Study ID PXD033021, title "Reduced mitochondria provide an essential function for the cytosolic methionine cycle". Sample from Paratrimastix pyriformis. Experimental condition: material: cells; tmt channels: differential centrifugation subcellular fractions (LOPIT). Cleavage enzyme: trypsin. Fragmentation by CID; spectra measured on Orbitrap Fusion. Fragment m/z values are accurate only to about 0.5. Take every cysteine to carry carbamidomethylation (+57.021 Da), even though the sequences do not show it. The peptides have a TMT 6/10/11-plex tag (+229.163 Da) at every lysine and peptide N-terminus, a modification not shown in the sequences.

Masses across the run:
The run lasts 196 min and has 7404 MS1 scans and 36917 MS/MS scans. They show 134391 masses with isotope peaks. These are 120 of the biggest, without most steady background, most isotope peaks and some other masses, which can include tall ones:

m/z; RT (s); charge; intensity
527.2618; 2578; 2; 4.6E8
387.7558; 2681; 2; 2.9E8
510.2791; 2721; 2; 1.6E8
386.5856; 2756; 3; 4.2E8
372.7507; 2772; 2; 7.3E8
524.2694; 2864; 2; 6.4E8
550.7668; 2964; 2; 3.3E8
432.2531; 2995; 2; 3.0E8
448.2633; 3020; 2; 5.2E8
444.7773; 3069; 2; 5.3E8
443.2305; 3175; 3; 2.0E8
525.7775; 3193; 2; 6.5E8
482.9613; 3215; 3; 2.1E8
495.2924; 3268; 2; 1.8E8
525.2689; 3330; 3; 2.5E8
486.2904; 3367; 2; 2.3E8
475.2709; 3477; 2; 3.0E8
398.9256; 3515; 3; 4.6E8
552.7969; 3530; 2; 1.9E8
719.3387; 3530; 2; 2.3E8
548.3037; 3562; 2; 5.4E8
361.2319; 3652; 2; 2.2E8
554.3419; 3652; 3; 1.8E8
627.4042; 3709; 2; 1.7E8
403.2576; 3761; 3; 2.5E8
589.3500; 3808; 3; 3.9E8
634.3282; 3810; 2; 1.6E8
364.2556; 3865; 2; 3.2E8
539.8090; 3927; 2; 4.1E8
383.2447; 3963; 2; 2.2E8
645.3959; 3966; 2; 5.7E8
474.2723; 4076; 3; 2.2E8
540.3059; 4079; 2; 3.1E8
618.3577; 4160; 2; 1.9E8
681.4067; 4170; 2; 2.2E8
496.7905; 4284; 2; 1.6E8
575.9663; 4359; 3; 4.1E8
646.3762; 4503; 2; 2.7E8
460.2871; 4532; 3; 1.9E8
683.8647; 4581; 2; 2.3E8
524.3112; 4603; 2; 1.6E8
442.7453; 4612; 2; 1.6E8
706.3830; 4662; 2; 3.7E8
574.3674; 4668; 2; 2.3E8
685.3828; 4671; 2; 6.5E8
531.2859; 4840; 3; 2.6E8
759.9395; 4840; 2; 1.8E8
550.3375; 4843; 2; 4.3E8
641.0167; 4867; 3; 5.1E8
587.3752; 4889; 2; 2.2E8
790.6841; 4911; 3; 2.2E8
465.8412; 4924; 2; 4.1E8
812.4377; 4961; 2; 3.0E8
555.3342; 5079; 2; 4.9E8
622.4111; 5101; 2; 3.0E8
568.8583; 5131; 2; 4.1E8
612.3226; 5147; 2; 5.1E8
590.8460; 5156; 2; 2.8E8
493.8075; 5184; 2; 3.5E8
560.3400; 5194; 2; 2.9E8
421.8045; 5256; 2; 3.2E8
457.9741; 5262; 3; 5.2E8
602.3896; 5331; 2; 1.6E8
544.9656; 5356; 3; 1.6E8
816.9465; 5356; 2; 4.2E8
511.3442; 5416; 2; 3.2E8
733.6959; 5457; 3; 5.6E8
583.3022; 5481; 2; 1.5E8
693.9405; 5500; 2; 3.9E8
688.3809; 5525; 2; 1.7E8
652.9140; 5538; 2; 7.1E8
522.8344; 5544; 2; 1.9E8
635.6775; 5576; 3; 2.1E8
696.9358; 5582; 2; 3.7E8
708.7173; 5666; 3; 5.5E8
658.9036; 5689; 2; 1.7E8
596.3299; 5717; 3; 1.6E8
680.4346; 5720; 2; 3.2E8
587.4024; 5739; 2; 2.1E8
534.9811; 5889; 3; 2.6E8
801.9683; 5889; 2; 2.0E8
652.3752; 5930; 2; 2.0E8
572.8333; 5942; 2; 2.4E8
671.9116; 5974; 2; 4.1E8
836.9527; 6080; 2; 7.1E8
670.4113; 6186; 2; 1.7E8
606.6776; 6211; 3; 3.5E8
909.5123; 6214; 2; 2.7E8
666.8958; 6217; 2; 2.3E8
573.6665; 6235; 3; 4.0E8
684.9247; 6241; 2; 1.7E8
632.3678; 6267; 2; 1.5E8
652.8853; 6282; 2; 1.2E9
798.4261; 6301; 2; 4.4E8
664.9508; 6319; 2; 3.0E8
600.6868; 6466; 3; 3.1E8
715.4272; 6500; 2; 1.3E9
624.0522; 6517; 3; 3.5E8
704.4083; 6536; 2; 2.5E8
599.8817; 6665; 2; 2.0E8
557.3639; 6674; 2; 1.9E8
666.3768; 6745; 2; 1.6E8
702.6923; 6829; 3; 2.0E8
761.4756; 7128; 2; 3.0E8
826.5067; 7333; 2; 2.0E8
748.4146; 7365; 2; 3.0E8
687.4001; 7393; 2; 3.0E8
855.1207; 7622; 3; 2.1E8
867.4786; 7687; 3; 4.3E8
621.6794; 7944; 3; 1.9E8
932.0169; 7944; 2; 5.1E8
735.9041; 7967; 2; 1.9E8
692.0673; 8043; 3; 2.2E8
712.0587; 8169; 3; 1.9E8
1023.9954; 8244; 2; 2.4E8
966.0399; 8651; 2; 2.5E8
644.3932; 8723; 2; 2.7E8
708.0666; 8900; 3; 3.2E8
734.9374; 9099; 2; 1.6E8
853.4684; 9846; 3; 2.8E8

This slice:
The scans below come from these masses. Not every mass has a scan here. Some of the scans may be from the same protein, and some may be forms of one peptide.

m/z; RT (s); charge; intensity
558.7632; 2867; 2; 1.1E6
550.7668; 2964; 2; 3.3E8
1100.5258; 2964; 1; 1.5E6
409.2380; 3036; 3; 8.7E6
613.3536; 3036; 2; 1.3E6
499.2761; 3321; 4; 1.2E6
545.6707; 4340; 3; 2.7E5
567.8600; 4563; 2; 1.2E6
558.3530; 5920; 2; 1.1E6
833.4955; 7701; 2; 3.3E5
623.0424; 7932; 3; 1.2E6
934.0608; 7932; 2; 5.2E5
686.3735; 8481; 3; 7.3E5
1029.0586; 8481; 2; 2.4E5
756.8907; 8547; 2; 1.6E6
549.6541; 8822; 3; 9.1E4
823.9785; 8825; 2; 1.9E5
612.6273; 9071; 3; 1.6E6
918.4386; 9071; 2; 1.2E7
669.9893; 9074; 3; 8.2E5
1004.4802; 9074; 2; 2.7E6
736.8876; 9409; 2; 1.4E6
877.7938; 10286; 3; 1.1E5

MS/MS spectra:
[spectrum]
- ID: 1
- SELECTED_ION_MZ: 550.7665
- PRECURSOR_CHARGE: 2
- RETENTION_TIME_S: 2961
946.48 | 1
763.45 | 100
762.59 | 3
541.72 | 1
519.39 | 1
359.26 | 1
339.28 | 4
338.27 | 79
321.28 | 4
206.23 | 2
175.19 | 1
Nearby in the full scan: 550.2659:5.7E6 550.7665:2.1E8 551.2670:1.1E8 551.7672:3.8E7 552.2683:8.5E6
Identified fragments: 175.19: y1, 338.27: y2, 359.26: b1, 763.45: b5, 321.28: y2-17, 519.39: a3
Ranked matches:
  EGMTDYR (95%)

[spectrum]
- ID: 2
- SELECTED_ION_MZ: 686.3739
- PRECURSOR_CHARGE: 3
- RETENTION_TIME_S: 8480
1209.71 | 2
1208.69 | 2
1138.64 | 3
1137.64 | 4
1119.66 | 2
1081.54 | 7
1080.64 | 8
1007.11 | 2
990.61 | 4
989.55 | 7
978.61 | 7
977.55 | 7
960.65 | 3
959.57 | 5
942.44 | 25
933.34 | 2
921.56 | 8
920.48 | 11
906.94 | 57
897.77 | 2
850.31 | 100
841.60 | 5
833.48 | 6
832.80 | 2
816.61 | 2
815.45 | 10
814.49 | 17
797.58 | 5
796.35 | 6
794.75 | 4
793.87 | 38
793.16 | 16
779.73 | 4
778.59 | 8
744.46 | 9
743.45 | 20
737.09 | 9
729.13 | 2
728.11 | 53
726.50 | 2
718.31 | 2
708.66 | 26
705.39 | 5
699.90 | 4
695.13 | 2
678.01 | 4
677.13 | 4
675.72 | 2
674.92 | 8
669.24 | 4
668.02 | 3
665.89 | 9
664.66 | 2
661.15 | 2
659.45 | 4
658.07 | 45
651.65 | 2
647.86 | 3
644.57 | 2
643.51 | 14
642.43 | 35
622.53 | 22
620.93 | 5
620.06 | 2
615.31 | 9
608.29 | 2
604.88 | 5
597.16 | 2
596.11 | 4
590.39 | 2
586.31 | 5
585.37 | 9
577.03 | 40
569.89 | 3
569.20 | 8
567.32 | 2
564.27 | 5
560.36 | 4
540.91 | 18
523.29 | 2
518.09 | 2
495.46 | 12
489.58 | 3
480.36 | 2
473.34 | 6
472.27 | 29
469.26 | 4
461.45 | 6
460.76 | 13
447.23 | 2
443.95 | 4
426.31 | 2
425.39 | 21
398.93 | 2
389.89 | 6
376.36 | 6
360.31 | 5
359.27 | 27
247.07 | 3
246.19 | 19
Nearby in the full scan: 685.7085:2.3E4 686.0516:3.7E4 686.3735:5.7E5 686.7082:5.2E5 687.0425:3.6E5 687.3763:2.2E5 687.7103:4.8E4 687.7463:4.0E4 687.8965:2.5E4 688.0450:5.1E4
Identified fragments: 246.19: y2, 359.27: y3, 472.27: y4, 585.37: y5, 642.43: y6, 743.45: y7, 814.49: y8, 977.55: y9, 1137.64: y10, 1208.69: y11, 604.88: y11(2+), 615.31: b4, 425.39: b6(2+), 920.48: b7, 460.76: b7(2+), 1080.64: b8, 540.91: b8(2+), 622.53: b9(2+), 658.07: b10(2+), 708.66: b11(2+), 737.09: b12(2+), 793.87: b13(2+), 850.31: b14(2+), 906.94: b15(2+), 942.44: b16(2+), 728.11: b12-18(2+), 360.31: y3 13C, 643.51: y6 13C, 744.46: y7 13C, 815.45: y8 13C, 921.56: b7 13C, 1138.64: y10 13C, 1209.71: y11 13C
Ranked matches:
  GLTNYAACYATGLLLAR (99%)

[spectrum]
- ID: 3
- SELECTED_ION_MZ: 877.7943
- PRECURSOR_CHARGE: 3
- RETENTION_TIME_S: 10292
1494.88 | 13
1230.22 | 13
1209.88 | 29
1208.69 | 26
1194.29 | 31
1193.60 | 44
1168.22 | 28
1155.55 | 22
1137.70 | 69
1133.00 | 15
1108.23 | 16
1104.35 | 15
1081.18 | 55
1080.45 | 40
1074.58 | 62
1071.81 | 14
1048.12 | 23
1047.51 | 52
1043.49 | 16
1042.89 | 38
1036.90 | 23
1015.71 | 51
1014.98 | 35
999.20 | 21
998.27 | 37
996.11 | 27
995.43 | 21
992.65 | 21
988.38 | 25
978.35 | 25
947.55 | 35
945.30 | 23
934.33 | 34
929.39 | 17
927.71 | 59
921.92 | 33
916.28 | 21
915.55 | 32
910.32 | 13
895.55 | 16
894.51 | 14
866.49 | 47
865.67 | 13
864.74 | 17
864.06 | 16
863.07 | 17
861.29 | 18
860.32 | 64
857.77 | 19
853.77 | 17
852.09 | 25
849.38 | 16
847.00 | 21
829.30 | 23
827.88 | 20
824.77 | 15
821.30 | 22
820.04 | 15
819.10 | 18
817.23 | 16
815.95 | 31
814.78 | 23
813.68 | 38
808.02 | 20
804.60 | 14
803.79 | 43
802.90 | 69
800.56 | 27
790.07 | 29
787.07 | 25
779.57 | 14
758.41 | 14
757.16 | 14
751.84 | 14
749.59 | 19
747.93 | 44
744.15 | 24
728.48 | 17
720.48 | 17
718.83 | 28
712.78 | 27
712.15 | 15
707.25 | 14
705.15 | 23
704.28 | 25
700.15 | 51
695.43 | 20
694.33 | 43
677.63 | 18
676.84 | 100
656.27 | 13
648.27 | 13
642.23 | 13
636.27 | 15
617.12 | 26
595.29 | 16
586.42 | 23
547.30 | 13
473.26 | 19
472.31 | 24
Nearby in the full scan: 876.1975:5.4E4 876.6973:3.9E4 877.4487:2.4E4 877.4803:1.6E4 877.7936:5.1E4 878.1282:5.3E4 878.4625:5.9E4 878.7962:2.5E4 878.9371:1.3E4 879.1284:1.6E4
Compared with scan 2, this peptide measures about 574.26 Da heavier. The peaks in common include scan 2's y4, y10 and y11. Shifted by that mass, divided by the ion's charge: that scan's b7 to 1494.88 (b12 here), b7(2+) to 747.93 (b12(2+) here), b8(2+) to 827.88 (b13(2+) here), b10(2+) to 945.30 (b15(2+) here), b11(2+) to 995.43 (b16(2+) here).
Identified fragments: 472.31: y4, 1137.70: y10, 1208.69: y11, 1042.89: y19(2+), 547.30: b3, 1494.88: b12, 747.93: b12(2+), 827.88: b13(2+), 945.30: b15(2+), 995.43: b16(2+), 1080.45: b18(2+), 1193.60: b20(2+), 1014.98: b17-18(2+)
Ranked matches:
  FGLPCGLTNYAACYATGLLLAR (90%)

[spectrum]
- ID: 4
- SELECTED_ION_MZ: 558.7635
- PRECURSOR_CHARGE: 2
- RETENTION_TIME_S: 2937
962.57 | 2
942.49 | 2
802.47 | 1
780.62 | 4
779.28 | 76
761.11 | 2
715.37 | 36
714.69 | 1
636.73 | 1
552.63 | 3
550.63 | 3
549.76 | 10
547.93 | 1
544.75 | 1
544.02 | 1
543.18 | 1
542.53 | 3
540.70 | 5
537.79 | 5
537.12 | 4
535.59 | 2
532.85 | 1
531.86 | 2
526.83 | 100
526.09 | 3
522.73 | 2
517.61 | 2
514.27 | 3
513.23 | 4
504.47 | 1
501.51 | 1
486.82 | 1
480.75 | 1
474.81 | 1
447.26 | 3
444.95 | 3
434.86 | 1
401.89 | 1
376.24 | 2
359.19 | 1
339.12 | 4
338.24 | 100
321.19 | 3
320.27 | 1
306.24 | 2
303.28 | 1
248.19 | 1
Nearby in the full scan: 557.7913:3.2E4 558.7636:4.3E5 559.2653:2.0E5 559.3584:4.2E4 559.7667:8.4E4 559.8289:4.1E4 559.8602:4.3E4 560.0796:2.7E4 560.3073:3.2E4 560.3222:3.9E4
Identified fragments: 338.24: y2, 779.28: b5, 321.19: y2-17, 549.76: precursor-18(2+)
Ranked matches:
  EGM(+15.99)TDYR (85%)

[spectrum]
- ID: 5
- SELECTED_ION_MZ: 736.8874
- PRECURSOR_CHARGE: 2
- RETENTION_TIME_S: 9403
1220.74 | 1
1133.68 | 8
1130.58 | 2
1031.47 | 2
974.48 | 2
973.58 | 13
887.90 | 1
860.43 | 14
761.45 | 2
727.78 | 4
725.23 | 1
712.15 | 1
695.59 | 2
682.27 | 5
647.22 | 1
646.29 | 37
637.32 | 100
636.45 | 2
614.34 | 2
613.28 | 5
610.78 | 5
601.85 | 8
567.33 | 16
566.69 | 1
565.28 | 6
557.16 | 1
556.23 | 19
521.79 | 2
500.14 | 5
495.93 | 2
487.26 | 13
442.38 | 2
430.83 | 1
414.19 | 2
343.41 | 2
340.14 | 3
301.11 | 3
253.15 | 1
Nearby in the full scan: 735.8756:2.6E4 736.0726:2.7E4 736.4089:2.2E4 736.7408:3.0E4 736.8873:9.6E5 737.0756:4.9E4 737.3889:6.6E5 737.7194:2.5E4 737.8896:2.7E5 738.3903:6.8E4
Identified fragments: 253.15: y2, 340.14: y3, 500.14: y4, 613.28: y5, 343.41: b1, 442.38: b2, 761.45: b5, 860.43: b6, 973.58: b7, 1133.68: b8, 1220.74: b9, 414.19: a2, 727.78: precursor-18(2+)
Ranked matches:
  IVGDFVLCSAY (99%)

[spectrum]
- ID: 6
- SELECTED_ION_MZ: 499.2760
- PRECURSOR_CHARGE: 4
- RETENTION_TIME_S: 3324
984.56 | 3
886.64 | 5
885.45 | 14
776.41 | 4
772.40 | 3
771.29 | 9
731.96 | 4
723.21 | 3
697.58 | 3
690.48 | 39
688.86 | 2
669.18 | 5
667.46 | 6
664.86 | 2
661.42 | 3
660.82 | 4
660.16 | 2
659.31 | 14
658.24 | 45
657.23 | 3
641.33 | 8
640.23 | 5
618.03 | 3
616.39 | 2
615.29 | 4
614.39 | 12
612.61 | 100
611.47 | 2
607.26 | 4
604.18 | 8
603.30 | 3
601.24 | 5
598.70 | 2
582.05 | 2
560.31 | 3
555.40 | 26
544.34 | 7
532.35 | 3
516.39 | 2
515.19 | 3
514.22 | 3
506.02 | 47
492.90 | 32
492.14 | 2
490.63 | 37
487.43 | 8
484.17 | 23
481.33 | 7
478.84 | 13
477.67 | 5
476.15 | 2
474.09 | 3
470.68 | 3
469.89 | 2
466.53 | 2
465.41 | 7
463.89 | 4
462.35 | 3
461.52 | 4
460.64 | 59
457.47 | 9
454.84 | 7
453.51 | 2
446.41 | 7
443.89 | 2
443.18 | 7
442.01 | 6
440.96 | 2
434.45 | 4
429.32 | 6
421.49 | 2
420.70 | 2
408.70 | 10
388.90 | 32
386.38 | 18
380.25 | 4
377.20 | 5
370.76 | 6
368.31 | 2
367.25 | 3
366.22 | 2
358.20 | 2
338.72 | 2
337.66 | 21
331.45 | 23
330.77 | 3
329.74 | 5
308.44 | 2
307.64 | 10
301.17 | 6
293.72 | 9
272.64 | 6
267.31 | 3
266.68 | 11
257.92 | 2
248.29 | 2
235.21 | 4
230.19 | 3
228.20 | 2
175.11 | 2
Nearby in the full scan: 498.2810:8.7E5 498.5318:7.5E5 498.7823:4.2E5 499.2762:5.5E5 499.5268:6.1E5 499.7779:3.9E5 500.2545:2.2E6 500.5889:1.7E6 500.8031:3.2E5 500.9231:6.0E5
Identified fragments: 175.11: y1, 266.68: y2(2+), 661.42: y3, 331.45: y3(2+), 776.41: y4, 388.90: y4(2+), 457.47: y5(2+), 506.02: y6(2+), 555.40: y7(2+), 612.61: y8(2+), 408.70: y8(3+), 358.20: b2, 429.32: b3, 544.34: b4, 601.24: b5, 658.24: b6, 771.29: b7, 386.38: b7(2+), 885.45: b8, 984.56: b9, 492.90: b9(2+), 659.31: b6 13C, 772.40: b7 13C, 886.64: b8 13C
Ranked matches:
  GAADGGLNVPHN(+0.98)EKR (99%)

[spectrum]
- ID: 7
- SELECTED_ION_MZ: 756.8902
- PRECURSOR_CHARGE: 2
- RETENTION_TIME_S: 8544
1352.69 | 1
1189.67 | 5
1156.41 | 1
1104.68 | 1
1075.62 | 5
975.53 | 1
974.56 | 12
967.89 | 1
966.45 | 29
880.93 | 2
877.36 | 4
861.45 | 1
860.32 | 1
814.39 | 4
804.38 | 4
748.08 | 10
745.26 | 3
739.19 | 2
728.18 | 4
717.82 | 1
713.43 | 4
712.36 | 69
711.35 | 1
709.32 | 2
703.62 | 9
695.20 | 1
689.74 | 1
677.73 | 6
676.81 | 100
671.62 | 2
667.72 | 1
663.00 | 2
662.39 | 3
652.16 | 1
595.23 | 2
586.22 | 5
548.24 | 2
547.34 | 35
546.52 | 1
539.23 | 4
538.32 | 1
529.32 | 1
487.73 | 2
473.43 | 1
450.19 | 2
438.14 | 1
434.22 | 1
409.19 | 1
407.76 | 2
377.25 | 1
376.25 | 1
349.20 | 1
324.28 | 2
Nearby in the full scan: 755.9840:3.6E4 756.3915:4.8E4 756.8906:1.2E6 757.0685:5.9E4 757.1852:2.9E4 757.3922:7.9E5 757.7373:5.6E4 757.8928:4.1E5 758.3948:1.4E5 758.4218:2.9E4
Identified fragments: 539.23: y5, 709.32: y7, 966.45: y9, 547.34: b3, 804.38: b5, 861.45: b6, 974.56: b7, 1075.62: b8, 1189.67: b9, 1352.69: b10, 748.08: precursor-18(2+), 548.24: b3 13C, 975.53: b7 13C
Ranked matches:
  FGLPCGLTNYAA (99%)

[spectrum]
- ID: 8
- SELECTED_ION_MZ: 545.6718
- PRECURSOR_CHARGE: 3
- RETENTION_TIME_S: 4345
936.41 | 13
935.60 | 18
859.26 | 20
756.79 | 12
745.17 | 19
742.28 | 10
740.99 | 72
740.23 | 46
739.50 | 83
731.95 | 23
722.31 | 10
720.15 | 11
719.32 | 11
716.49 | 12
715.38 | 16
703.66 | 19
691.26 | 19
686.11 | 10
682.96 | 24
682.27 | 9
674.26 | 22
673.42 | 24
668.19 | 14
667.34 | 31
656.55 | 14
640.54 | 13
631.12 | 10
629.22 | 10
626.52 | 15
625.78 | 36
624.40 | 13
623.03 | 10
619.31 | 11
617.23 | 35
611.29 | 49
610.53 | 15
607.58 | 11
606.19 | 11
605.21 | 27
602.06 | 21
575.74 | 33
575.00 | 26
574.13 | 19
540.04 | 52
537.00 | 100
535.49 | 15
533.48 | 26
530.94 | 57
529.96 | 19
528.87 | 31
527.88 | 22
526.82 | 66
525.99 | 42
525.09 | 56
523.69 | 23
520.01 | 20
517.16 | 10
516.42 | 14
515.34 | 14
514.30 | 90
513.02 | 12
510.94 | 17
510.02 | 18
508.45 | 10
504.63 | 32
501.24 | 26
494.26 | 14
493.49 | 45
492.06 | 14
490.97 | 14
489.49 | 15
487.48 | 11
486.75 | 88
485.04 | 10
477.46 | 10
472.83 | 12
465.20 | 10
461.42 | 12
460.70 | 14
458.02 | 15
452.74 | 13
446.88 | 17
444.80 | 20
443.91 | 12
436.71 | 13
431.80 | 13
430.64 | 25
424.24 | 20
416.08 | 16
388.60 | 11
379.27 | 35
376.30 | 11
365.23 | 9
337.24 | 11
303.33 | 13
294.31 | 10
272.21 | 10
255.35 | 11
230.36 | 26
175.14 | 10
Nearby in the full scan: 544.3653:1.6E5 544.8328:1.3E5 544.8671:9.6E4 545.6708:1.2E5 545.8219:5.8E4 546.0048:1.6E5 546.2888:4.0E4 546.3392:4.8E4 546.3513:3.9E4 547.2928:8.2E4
Identified fragments: 175.14: y1, 272.21: y2, 715.38: y7, 935.60: y9, 525.09: y10(2+), 379.27: b3(2+), 504.63: b5(2+), 575.74: b7(2+), 625.78: b8(2+), 739.50: b3-18, 936.41: y9 13C
Ranked matches:
  KIGYSAATLPR (80%)

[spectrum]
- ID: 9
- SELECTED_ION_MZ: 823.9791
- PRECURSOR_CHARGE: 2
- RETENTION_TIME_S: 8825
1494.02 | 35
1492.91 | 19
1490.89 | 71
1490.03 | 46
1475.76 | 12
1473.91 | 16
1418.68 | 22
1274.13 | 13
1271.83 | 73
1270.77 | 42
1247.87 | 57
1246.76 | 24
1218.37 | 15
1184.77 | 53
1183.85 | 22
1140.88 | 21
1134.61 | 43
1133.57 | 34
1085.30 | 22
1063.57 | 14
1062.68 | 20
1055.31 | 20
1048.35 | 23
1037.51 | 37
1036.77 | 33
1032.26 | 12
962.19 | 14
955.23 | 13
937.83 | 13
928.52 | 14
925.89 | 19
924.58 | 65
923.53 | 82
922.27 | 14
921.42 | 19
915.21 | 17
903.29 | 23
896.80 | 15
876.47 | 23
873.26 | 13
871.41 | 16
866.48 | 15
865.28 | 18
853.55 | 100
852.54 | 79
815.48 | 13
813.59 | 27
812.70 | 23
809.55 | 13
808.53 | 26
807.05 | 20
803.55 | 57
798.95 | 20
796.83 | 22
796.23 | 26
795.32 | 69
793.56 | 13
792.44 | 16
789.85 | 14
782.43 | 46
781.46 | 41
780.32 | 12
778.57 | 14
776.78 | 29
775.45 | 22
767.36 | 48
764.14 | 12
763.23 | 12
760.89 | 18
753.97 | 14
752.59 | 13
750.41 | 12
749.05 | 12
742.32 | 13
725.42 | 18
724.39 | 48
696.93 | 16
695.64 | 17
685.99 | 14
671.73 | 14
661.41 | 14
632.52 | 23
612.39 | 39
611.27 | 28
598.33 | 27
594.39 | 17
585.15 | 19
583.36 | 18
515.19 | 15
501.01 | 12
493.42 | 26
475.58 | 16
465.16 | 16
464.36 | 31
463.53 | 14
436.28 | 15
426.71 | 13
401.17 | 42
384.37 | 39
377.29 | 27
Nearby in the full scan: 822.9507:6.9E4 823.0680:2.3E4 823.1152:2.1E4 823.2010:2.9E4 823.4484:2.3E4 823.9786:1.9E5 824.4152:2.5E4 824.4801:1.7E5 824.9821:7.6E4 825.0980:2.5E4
Identified fragments: 401.17: y3, 585.15: y5, 795.32: y7, 923.53: y9, 1036.77: y10, 1183.85: y11, 1270.77: y12, 377.29: b1, 464.36: b2, 611.27: b3, 724.39: b4, 781.46: b5, 852.54: b6, 1062.68: b8, 1133.57: b9, 1246.76: b10, 436.28: a2, 583.36: a3, 725.42: b4 13C, 796.23: y7 13C, 1063.57: b8 13C
Ranked matches:
  FSFLGAPLALPER (99%)

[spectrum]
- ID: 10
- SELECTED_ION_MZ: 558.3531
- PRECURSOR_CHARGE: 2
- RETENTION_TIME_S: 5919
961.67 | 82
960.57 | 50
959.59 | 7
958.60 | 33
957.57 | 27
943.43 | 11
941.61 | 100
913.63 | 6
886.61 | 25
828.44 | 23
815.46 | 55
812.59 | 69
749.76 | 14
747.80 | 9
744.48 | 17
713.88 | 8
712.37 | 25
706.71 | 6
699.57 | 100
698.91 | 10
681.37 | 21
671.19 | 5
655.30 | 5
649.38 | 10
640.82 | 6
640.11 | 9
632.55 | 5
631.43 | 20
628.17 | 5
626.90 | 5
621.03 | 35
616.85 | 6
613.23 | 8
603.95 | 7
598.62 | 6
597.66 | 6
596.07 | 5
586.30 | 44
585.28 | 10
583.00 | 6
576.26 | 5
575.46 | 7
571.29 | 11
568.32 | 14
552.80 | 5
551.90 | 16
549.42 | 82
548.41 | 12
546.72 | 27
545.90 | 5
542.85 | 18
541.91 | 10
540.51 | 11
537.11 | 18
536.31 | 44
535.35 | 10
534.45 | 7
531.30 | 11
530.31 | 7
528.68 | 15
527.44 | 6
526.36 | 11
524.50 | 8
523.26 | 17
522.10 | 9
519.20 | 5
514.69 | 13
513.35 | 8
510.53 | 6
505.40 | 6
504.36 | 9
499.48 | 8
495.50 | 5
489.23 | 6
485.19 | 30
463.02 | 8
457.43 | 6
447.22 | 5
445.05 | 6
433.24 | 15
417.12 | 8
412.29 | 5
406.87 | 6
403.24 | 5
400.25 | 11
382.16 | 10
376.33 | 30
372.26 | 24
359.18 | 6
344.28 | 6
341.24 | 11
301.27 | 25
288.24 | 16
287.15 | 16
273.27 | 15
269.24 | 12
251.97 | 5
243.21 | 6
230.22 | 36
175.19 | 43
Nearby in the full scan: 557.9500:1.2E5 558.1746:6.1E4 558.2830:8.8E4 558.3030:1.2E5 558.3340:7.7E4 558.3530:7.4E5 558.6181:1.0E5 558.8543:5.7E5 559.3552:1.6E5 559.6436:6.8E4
Identified fragments: 175.19: y1, 530.31: y4, 631.43: y5, 744.48: y6, 815.46: y7, 301.27: b1, 372.26: b2, 586.30: b4, 699.57: b5, 812.59: b6, 941.61: b7, 287.15: y2-17, 400.25: y3-17, 513.35: y4-17, 568.32: b4-18, 273.27: a1, 344.28: a2, 457.43: a3, 913.63: a7, 549.42: precursor-18(2+), 632.55: y5 13C
Ranked matches:
  AALTLLER (99%)

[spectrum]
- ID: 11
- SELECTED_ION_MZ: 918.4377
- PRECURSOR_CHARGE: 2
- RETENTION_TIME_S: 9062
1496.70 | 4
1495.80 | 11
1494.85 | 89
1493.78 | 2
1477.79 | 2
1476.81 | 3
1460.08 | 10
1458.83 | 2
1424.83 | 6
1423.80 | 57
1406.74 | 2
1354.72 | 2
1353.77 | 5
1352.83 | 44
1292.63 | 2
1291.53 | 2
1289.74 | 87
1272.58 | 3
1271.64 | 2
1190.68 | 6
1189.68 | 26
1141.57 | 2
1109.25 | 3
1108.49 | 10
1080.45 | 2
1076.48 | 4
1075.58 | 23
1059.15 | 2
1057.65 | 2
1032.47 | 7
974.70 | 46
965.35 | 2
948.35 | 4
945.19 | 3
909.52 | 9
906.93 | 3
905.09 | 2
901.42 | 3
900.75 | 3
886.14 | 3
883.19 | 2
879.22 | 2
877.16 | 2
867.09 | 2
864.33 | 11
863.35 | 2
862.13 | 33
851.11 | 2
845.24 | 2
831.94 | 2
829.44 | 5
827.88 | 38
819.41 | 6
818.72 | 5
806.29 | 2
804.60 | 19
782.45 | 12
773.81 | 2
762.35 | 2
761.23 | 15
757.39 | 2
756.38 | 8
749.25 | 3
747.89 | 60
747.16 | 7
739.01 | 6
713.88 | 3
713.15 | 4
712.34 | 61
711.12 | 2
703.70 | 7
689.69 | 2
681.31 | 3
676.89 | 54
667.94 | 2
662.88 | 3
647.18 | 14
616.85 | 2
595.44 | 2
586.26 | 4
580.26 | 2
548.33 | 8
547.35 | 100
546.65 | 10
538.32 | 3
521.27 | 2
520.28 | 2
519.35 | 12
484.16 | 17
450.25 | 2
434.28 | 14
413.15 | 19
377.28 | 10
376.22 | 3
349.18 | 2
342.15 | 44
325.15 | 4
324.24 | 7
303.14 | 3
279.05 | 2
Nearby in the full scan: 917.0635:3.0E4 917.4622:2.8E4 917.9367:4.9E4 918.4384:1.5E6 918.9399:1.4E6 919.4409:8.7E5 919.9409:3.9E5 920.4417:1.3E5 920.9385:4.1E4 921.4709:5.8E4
Against scan 7, the neutral mass is about 323.09 Da heavier. Recurring here: scan 7's b3, b5, b7, b8, b9 and b10. Moved by the same mass: scan 7's y5 to 862.13 (y7 here), y7 to 1032.47 (y9 here), y9 to 1289.74 (y11 here).
Identified fragments: 342.15: y2, 413.15: y3, 484.16: y4, 647.18: y5, 761.23: y6, 862.13: y7, 1032.47: y9, 1289.74: y11, 377.28: b1, 434.28: b2, 547.35: b3, 804.60: b5, 974.70: b7, 1075.58: b8, 1189.68: b9, 1352.83: b10, 1423.80: b11, 1494.85: b12, 1271.64: y11-18, 1272.58: y11-17, 1057.65: b8-18, 1406.74: b11-17, 1476.81: b12-18, 349.18: a1, 519.35: a3, 909.52: precursor-18(2+), 548.33: b3 13C, 762.35: y6 13C, 1076.48: b8 13C, 1190.68: b9 13C, 1353.77: b10 13C, 1424.83: b11 13C, 1495.80: b12 13C
Ranked matches:
  FGLPCGLTNYAACY (99%)

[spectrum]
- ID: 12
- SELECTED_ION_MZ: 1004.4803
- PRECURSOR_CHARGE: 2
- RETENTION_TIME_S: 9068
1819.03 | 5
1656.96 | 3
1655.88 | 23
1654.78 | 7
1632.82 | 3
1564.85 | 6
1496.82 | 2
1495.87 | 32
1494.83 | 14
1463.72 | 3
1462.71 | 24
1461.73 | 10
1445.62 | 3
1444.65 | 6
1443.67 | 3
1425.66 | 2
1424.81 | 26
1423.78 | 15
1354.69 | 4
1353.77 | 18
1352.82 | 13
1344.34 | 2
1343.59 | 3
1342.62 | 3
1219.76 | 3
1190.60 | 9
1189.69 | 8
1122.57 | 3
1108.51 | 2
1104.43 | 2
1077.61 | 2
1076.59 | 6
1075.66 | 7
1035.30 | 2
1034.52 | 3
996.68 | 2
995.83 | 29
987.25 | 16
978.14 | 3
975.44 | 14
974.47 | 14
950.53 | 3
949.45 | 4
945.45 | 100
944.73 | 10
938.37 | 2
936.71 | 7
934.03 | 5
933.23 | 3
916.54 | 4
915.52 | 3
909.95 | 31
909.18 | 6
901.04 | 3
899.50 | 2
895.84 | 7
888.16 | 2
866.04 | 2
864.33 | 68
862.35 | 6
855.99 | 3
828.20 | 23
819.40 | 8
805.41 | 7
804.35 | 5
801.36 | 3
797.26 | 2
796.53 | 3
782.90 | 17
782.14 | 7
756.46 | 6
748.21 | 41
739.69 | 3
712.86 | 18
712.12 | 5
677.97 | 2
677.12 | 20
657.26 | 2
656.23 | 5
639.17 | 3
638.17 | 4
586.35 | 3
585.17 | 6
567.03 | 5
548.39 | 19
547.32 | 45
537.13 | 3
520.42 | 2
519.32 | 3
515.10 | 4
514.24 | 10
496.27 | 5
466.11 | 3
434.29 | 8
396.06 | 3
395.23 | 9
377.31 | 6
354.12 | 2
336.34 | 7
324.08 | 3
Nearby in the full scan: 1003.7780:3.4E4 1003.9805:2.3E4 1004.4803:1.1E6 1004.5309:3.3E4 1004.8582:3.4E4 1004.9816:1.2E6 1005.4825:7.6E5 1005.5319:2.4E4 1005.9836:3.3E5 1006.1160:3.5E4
Compared with scan 11, the neutral mass is about 172.09 Da heavier. Recurring here: that scan's b3, b5, b7, b8, b9, b10, b11 and b12. Moved by the same mass: that scan's y2 to 514.24 (y4 here), y3 to 585.17 (y5 here), y4 to 656.23 (y6 here), y5 to 819.40 (y7 here), y7 to 1034.52 (y9 here).
Identified fragments: 354.12: y3, 514.24: y4, 585.17: y5, 656.23: y6, 819.40: y7, 1034.52: y9, 1461.73: y13, 377.31: b1, 434.29: b2, 547.32: b3, 804.35: b5, 974.47: b7, 1075.66: b8, 1189.69: b9, 1352.82: b10, 1423.78: b11, 1494.83: b12, 1654.78: b13, 496.27: y4-18, 801.36: y7-18, 915.52: y8-18, 1443.67: y13-18, 1444.65: y13-17, 519.32: a3, 995.83: precursor-18(2+), 515.10: y4 13C, 548.39: b3 13C, 586.35: y5 13C, 657.26: y6 13C, 1445.62: y13-17 13C
Ranked matches:
  FGLPCGLTNYAACYAT (99%)

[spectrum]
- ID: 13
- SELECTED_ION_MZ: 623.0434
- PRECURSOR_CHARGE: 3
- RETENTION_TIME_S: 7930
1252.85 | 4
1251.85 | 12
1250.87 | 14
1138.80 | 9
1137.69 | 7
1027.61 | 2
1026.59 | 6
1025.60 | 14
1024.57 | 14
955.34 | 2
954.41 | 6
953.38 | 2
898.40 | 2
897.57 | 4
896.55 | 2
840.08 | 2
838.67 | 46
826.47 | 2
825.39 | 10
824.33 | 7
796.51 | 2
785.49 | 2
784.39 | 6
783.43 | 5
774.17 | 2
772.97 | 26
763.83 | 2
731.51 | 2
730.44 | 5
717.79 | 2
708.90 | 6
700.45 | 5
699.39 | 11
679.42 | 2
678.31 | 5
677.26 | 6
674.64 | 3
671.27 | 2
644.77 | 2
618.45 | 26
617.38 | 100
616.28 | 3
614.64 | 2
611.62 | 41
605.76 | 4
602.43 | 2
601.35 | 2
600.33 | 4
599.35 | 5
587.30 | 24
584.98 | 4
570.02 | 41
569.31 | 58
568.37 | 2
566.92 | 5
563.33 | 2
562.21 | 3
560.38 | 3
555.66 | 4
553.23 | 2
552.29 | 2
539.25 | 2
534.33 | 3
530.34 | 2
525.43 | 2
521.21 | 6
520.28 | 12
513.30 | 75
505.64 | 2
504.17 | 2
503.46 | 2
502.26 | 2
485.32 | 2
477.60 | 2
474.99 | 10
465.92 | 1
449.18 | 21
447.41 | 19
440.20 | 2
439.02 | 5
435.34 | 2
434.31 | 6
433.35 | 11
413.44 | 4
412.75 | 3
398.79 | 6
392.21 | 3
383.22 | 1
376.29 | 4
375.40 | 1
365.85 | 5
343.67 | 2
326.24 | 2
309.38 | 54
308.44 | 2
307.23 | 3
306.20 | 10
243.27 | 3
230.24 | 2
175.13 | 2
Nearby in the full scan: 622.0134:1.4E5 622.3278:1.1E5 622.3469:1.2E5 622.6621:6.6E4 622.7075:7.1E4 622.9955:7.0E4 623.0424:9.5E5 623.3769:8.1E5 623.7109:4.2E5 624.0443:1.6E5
Identified fragments: 376.29: y1, 433.35: y2, 520.28: y3, 617.38: y4, 309.38: y4(2+), 730.44: y5, 365.85: y5(2+), 584.98: y9(2+), 699.39: b4, 447.41: b6(2+), 1024.57: b7, 1137.69: b8, 569.31: b8(2+), 1250.87: b9, 599.35: y4-18, 708.90: b11-18(2+), 521.21: y3 13C, 618.45: y4 13C, 700.45: b4 13C, 731.51: y5 13C, 1251.85: b9 13C
Ranked matches:
  LLNEPPMLLPSGK (99%)

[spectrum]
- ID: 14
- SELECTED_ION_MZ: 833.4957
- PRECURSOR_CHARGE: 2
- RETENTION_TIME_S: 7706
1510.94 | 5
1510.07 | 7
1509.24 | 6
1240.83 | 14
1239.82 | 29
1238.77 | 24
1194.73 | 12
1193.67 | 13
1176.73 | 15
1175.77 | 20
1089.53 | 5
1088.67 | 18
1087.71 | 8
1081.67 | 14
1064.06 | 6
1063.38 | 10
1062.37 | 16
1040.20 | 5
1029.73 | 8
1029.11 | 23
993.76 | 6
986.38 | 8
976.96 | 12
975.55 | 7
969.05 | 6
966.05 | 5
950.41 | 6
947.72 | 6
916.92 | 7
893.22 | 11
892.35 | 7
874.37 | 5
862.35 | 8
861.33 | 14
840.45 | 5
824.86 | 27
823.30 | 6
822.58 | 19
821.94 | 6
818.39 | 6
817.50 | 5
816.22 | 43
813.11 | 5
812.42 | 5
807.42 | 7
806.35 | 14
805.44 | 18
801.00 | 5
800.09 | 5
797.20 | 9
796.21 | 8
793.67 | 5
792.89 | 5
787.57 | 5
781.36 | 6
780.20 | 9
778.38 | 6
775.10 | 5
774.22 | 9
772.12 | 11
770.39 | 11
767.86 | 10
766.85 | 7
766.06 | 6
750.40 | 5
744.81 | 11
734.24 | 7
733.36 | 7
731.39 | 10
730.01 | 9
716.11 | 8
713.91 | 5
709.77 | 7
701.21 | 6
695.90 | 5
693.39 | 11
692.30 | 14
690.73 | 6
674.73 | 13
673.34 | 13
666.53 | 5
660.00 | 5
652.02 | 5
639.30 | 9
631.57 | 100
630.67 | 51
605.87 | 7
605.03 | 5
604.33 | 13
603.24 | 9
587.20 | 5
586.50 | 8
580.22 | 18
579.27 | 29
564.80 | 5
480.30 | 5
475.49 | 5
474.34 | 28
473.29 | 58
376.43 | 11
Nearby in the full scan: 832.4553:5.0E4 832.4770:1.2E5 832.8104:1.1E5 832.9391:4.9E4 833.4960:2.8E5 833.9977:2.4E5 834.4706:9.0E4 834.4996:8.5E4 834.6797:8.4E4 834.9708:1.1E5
Identified fragments: 473.29: y2, 586.50: y3, 673.34: y4, 1087.71: y8, 579.27: b3, 692.30: b4, 805.44: b5, 892.35: b6, 1193.67: b9, 874.37: b6-18, 975.55: b7-18, 1194.73: b9 13C
Ranked matches:
  SFDLLSTSIPK (99%)

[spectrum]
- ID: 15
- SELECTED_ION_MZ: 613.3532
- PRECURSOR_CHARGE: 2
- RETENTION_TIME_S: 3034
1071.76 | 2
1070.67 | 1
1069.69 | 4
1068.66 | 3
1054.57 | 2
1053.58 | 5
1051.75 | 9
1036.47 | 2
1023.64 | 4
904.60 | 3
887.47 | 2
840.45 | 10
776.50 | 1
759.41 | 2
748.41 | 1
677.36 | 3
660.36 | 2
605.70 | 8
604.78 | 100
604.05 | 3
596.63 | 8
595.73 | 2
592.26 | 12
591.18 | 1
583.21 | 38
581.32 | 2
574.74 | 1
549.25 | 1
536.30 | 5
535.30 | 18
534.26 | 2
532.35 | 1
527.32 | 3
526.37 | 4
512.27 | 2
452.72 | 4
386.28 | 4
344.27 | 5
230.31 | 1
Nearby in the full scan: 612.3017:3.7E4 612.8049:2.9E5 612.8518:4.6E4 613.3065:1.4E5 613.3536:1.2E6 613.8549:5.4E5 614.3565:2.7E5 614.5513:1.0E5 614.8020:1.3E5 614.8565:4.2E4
Identified fragments: 840.45: y6, 386.28: b1, 776.50: b4, 904.60: b5, 1051.75: b6, 526.37: b6(2+), 759.41: b4-17, 887.47: b5-17, 1023.64: a6, 604.78: precursor-18(2+)
Ranked matches:
  RYQVQFR (98%)

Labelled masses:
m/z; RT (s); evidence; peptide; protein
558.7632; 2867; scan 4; EGM(+15.99)TDYR; 60S ribosomal protein L5 (A0ABQ8UHN3)
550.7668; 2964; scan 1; EGMTDYR; 60S ribosomal protein L5 (A0ABQ8UHN3)
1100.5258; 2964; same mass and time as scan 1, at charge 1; EGMTDYR; 60S ribosomal protein L5 (A0ABQ8UHN3)
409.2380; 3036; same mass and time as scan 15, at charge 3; RYQVQFR; 60S ribosomal protein L5 (A0ABQ8UHN3)
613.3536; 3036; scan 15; RYQVQFR; 60S ribosomal protein L5 (A0ABQ8UHN3)
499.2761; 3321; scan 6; GAADGGLNVPHN(+0.98)EKR; 60S ribosomal protein L5 (A0ABQ8UHN3)
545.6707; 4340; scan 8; KIGYSAATLPR (uncertain); Uncharacterized protein (A0ABQ8ULB7), if the peptide is right
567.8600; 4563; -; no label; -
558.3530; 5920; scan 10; AALTLLER; 60S ribosomal protein L5 (A0ABQ8UHN3)
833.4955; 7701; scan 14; SFDLLSTSIPK; Uncharacterized protein (A0ABQ8UE24)
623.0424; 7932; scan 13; LLNEPPMLLPSGK; Uncharacterized protein (A0ABQ8ULB7)
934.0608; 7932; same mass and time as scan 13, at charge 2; LLNEPPMLLPSGK; Uncharacterized protein (A0ABQ8ULB7)
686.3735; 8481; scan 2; GLTNYAACYATGLLLAR; 60S ribosomal protein L5 (A0ABQ8UHN3)
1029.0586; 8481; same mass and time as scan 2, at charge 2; GLTNYAACYATGLLLAR; 60S ribosomal protein L5 (A0ABQ8UHN3)
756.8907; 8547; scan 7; FGLPCGLTNYAA; 60S ribosomal protein L5 (A0ABQ8UHN3)
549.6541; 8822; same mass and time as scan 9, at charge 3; FSFLGAPLALPER; Uncharacterized protein (A0ABQ8UE24)
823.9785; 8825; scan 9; FSFLGAPLALPER; Uncharacterized protein (A0ABQ8UE24)
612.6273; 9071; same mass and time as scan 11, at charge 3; FGLPCGLTNYAACY; 60S ribosomal protein L5 (A0ABQ8UHN3)
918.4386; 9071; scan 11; FGLPCGLTNYAACY; 60S ribosomal protein L5 (A0ABQ8UHN3)
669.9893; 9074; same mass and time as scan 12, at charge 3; FGLPCGLTNYAACYAT; 60S ribosomal protein L5 (A0ABQ8UHN3)
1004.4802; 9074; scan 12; FGLPCGLTNYAACYAT; 60S ribosomal protein L5 (A0ABQ8UHN3)
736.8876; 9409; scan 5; IVGDFVLCSAY; 60S ribosomal protein L5 (A0ABQ8UHN3)
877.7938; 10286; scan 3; FGLPCGLTNYAACYATGLLLAR; 60S ribosomal protein L5 (A0ABQ8UHN3)

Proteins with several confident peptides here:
- Scans 1, 2, 3, 4, 5, 6, 7, 10, 11, 12 and 15: 10 peptides of 60S ribosomal protein L5 (PAPYR_5505, A0ABQ8UHN3). These scans cover residues 175-181, 185-191, 229-239, 246-267, 325-339 and 445-452 of its 472 residues.
- Scans 9 and 14: 2 peptides of Uncharacterized protein (PAPYR_6969, A0ABQ8UE24). These scans cover residues 281-291 and 435-447 of its 473 residues.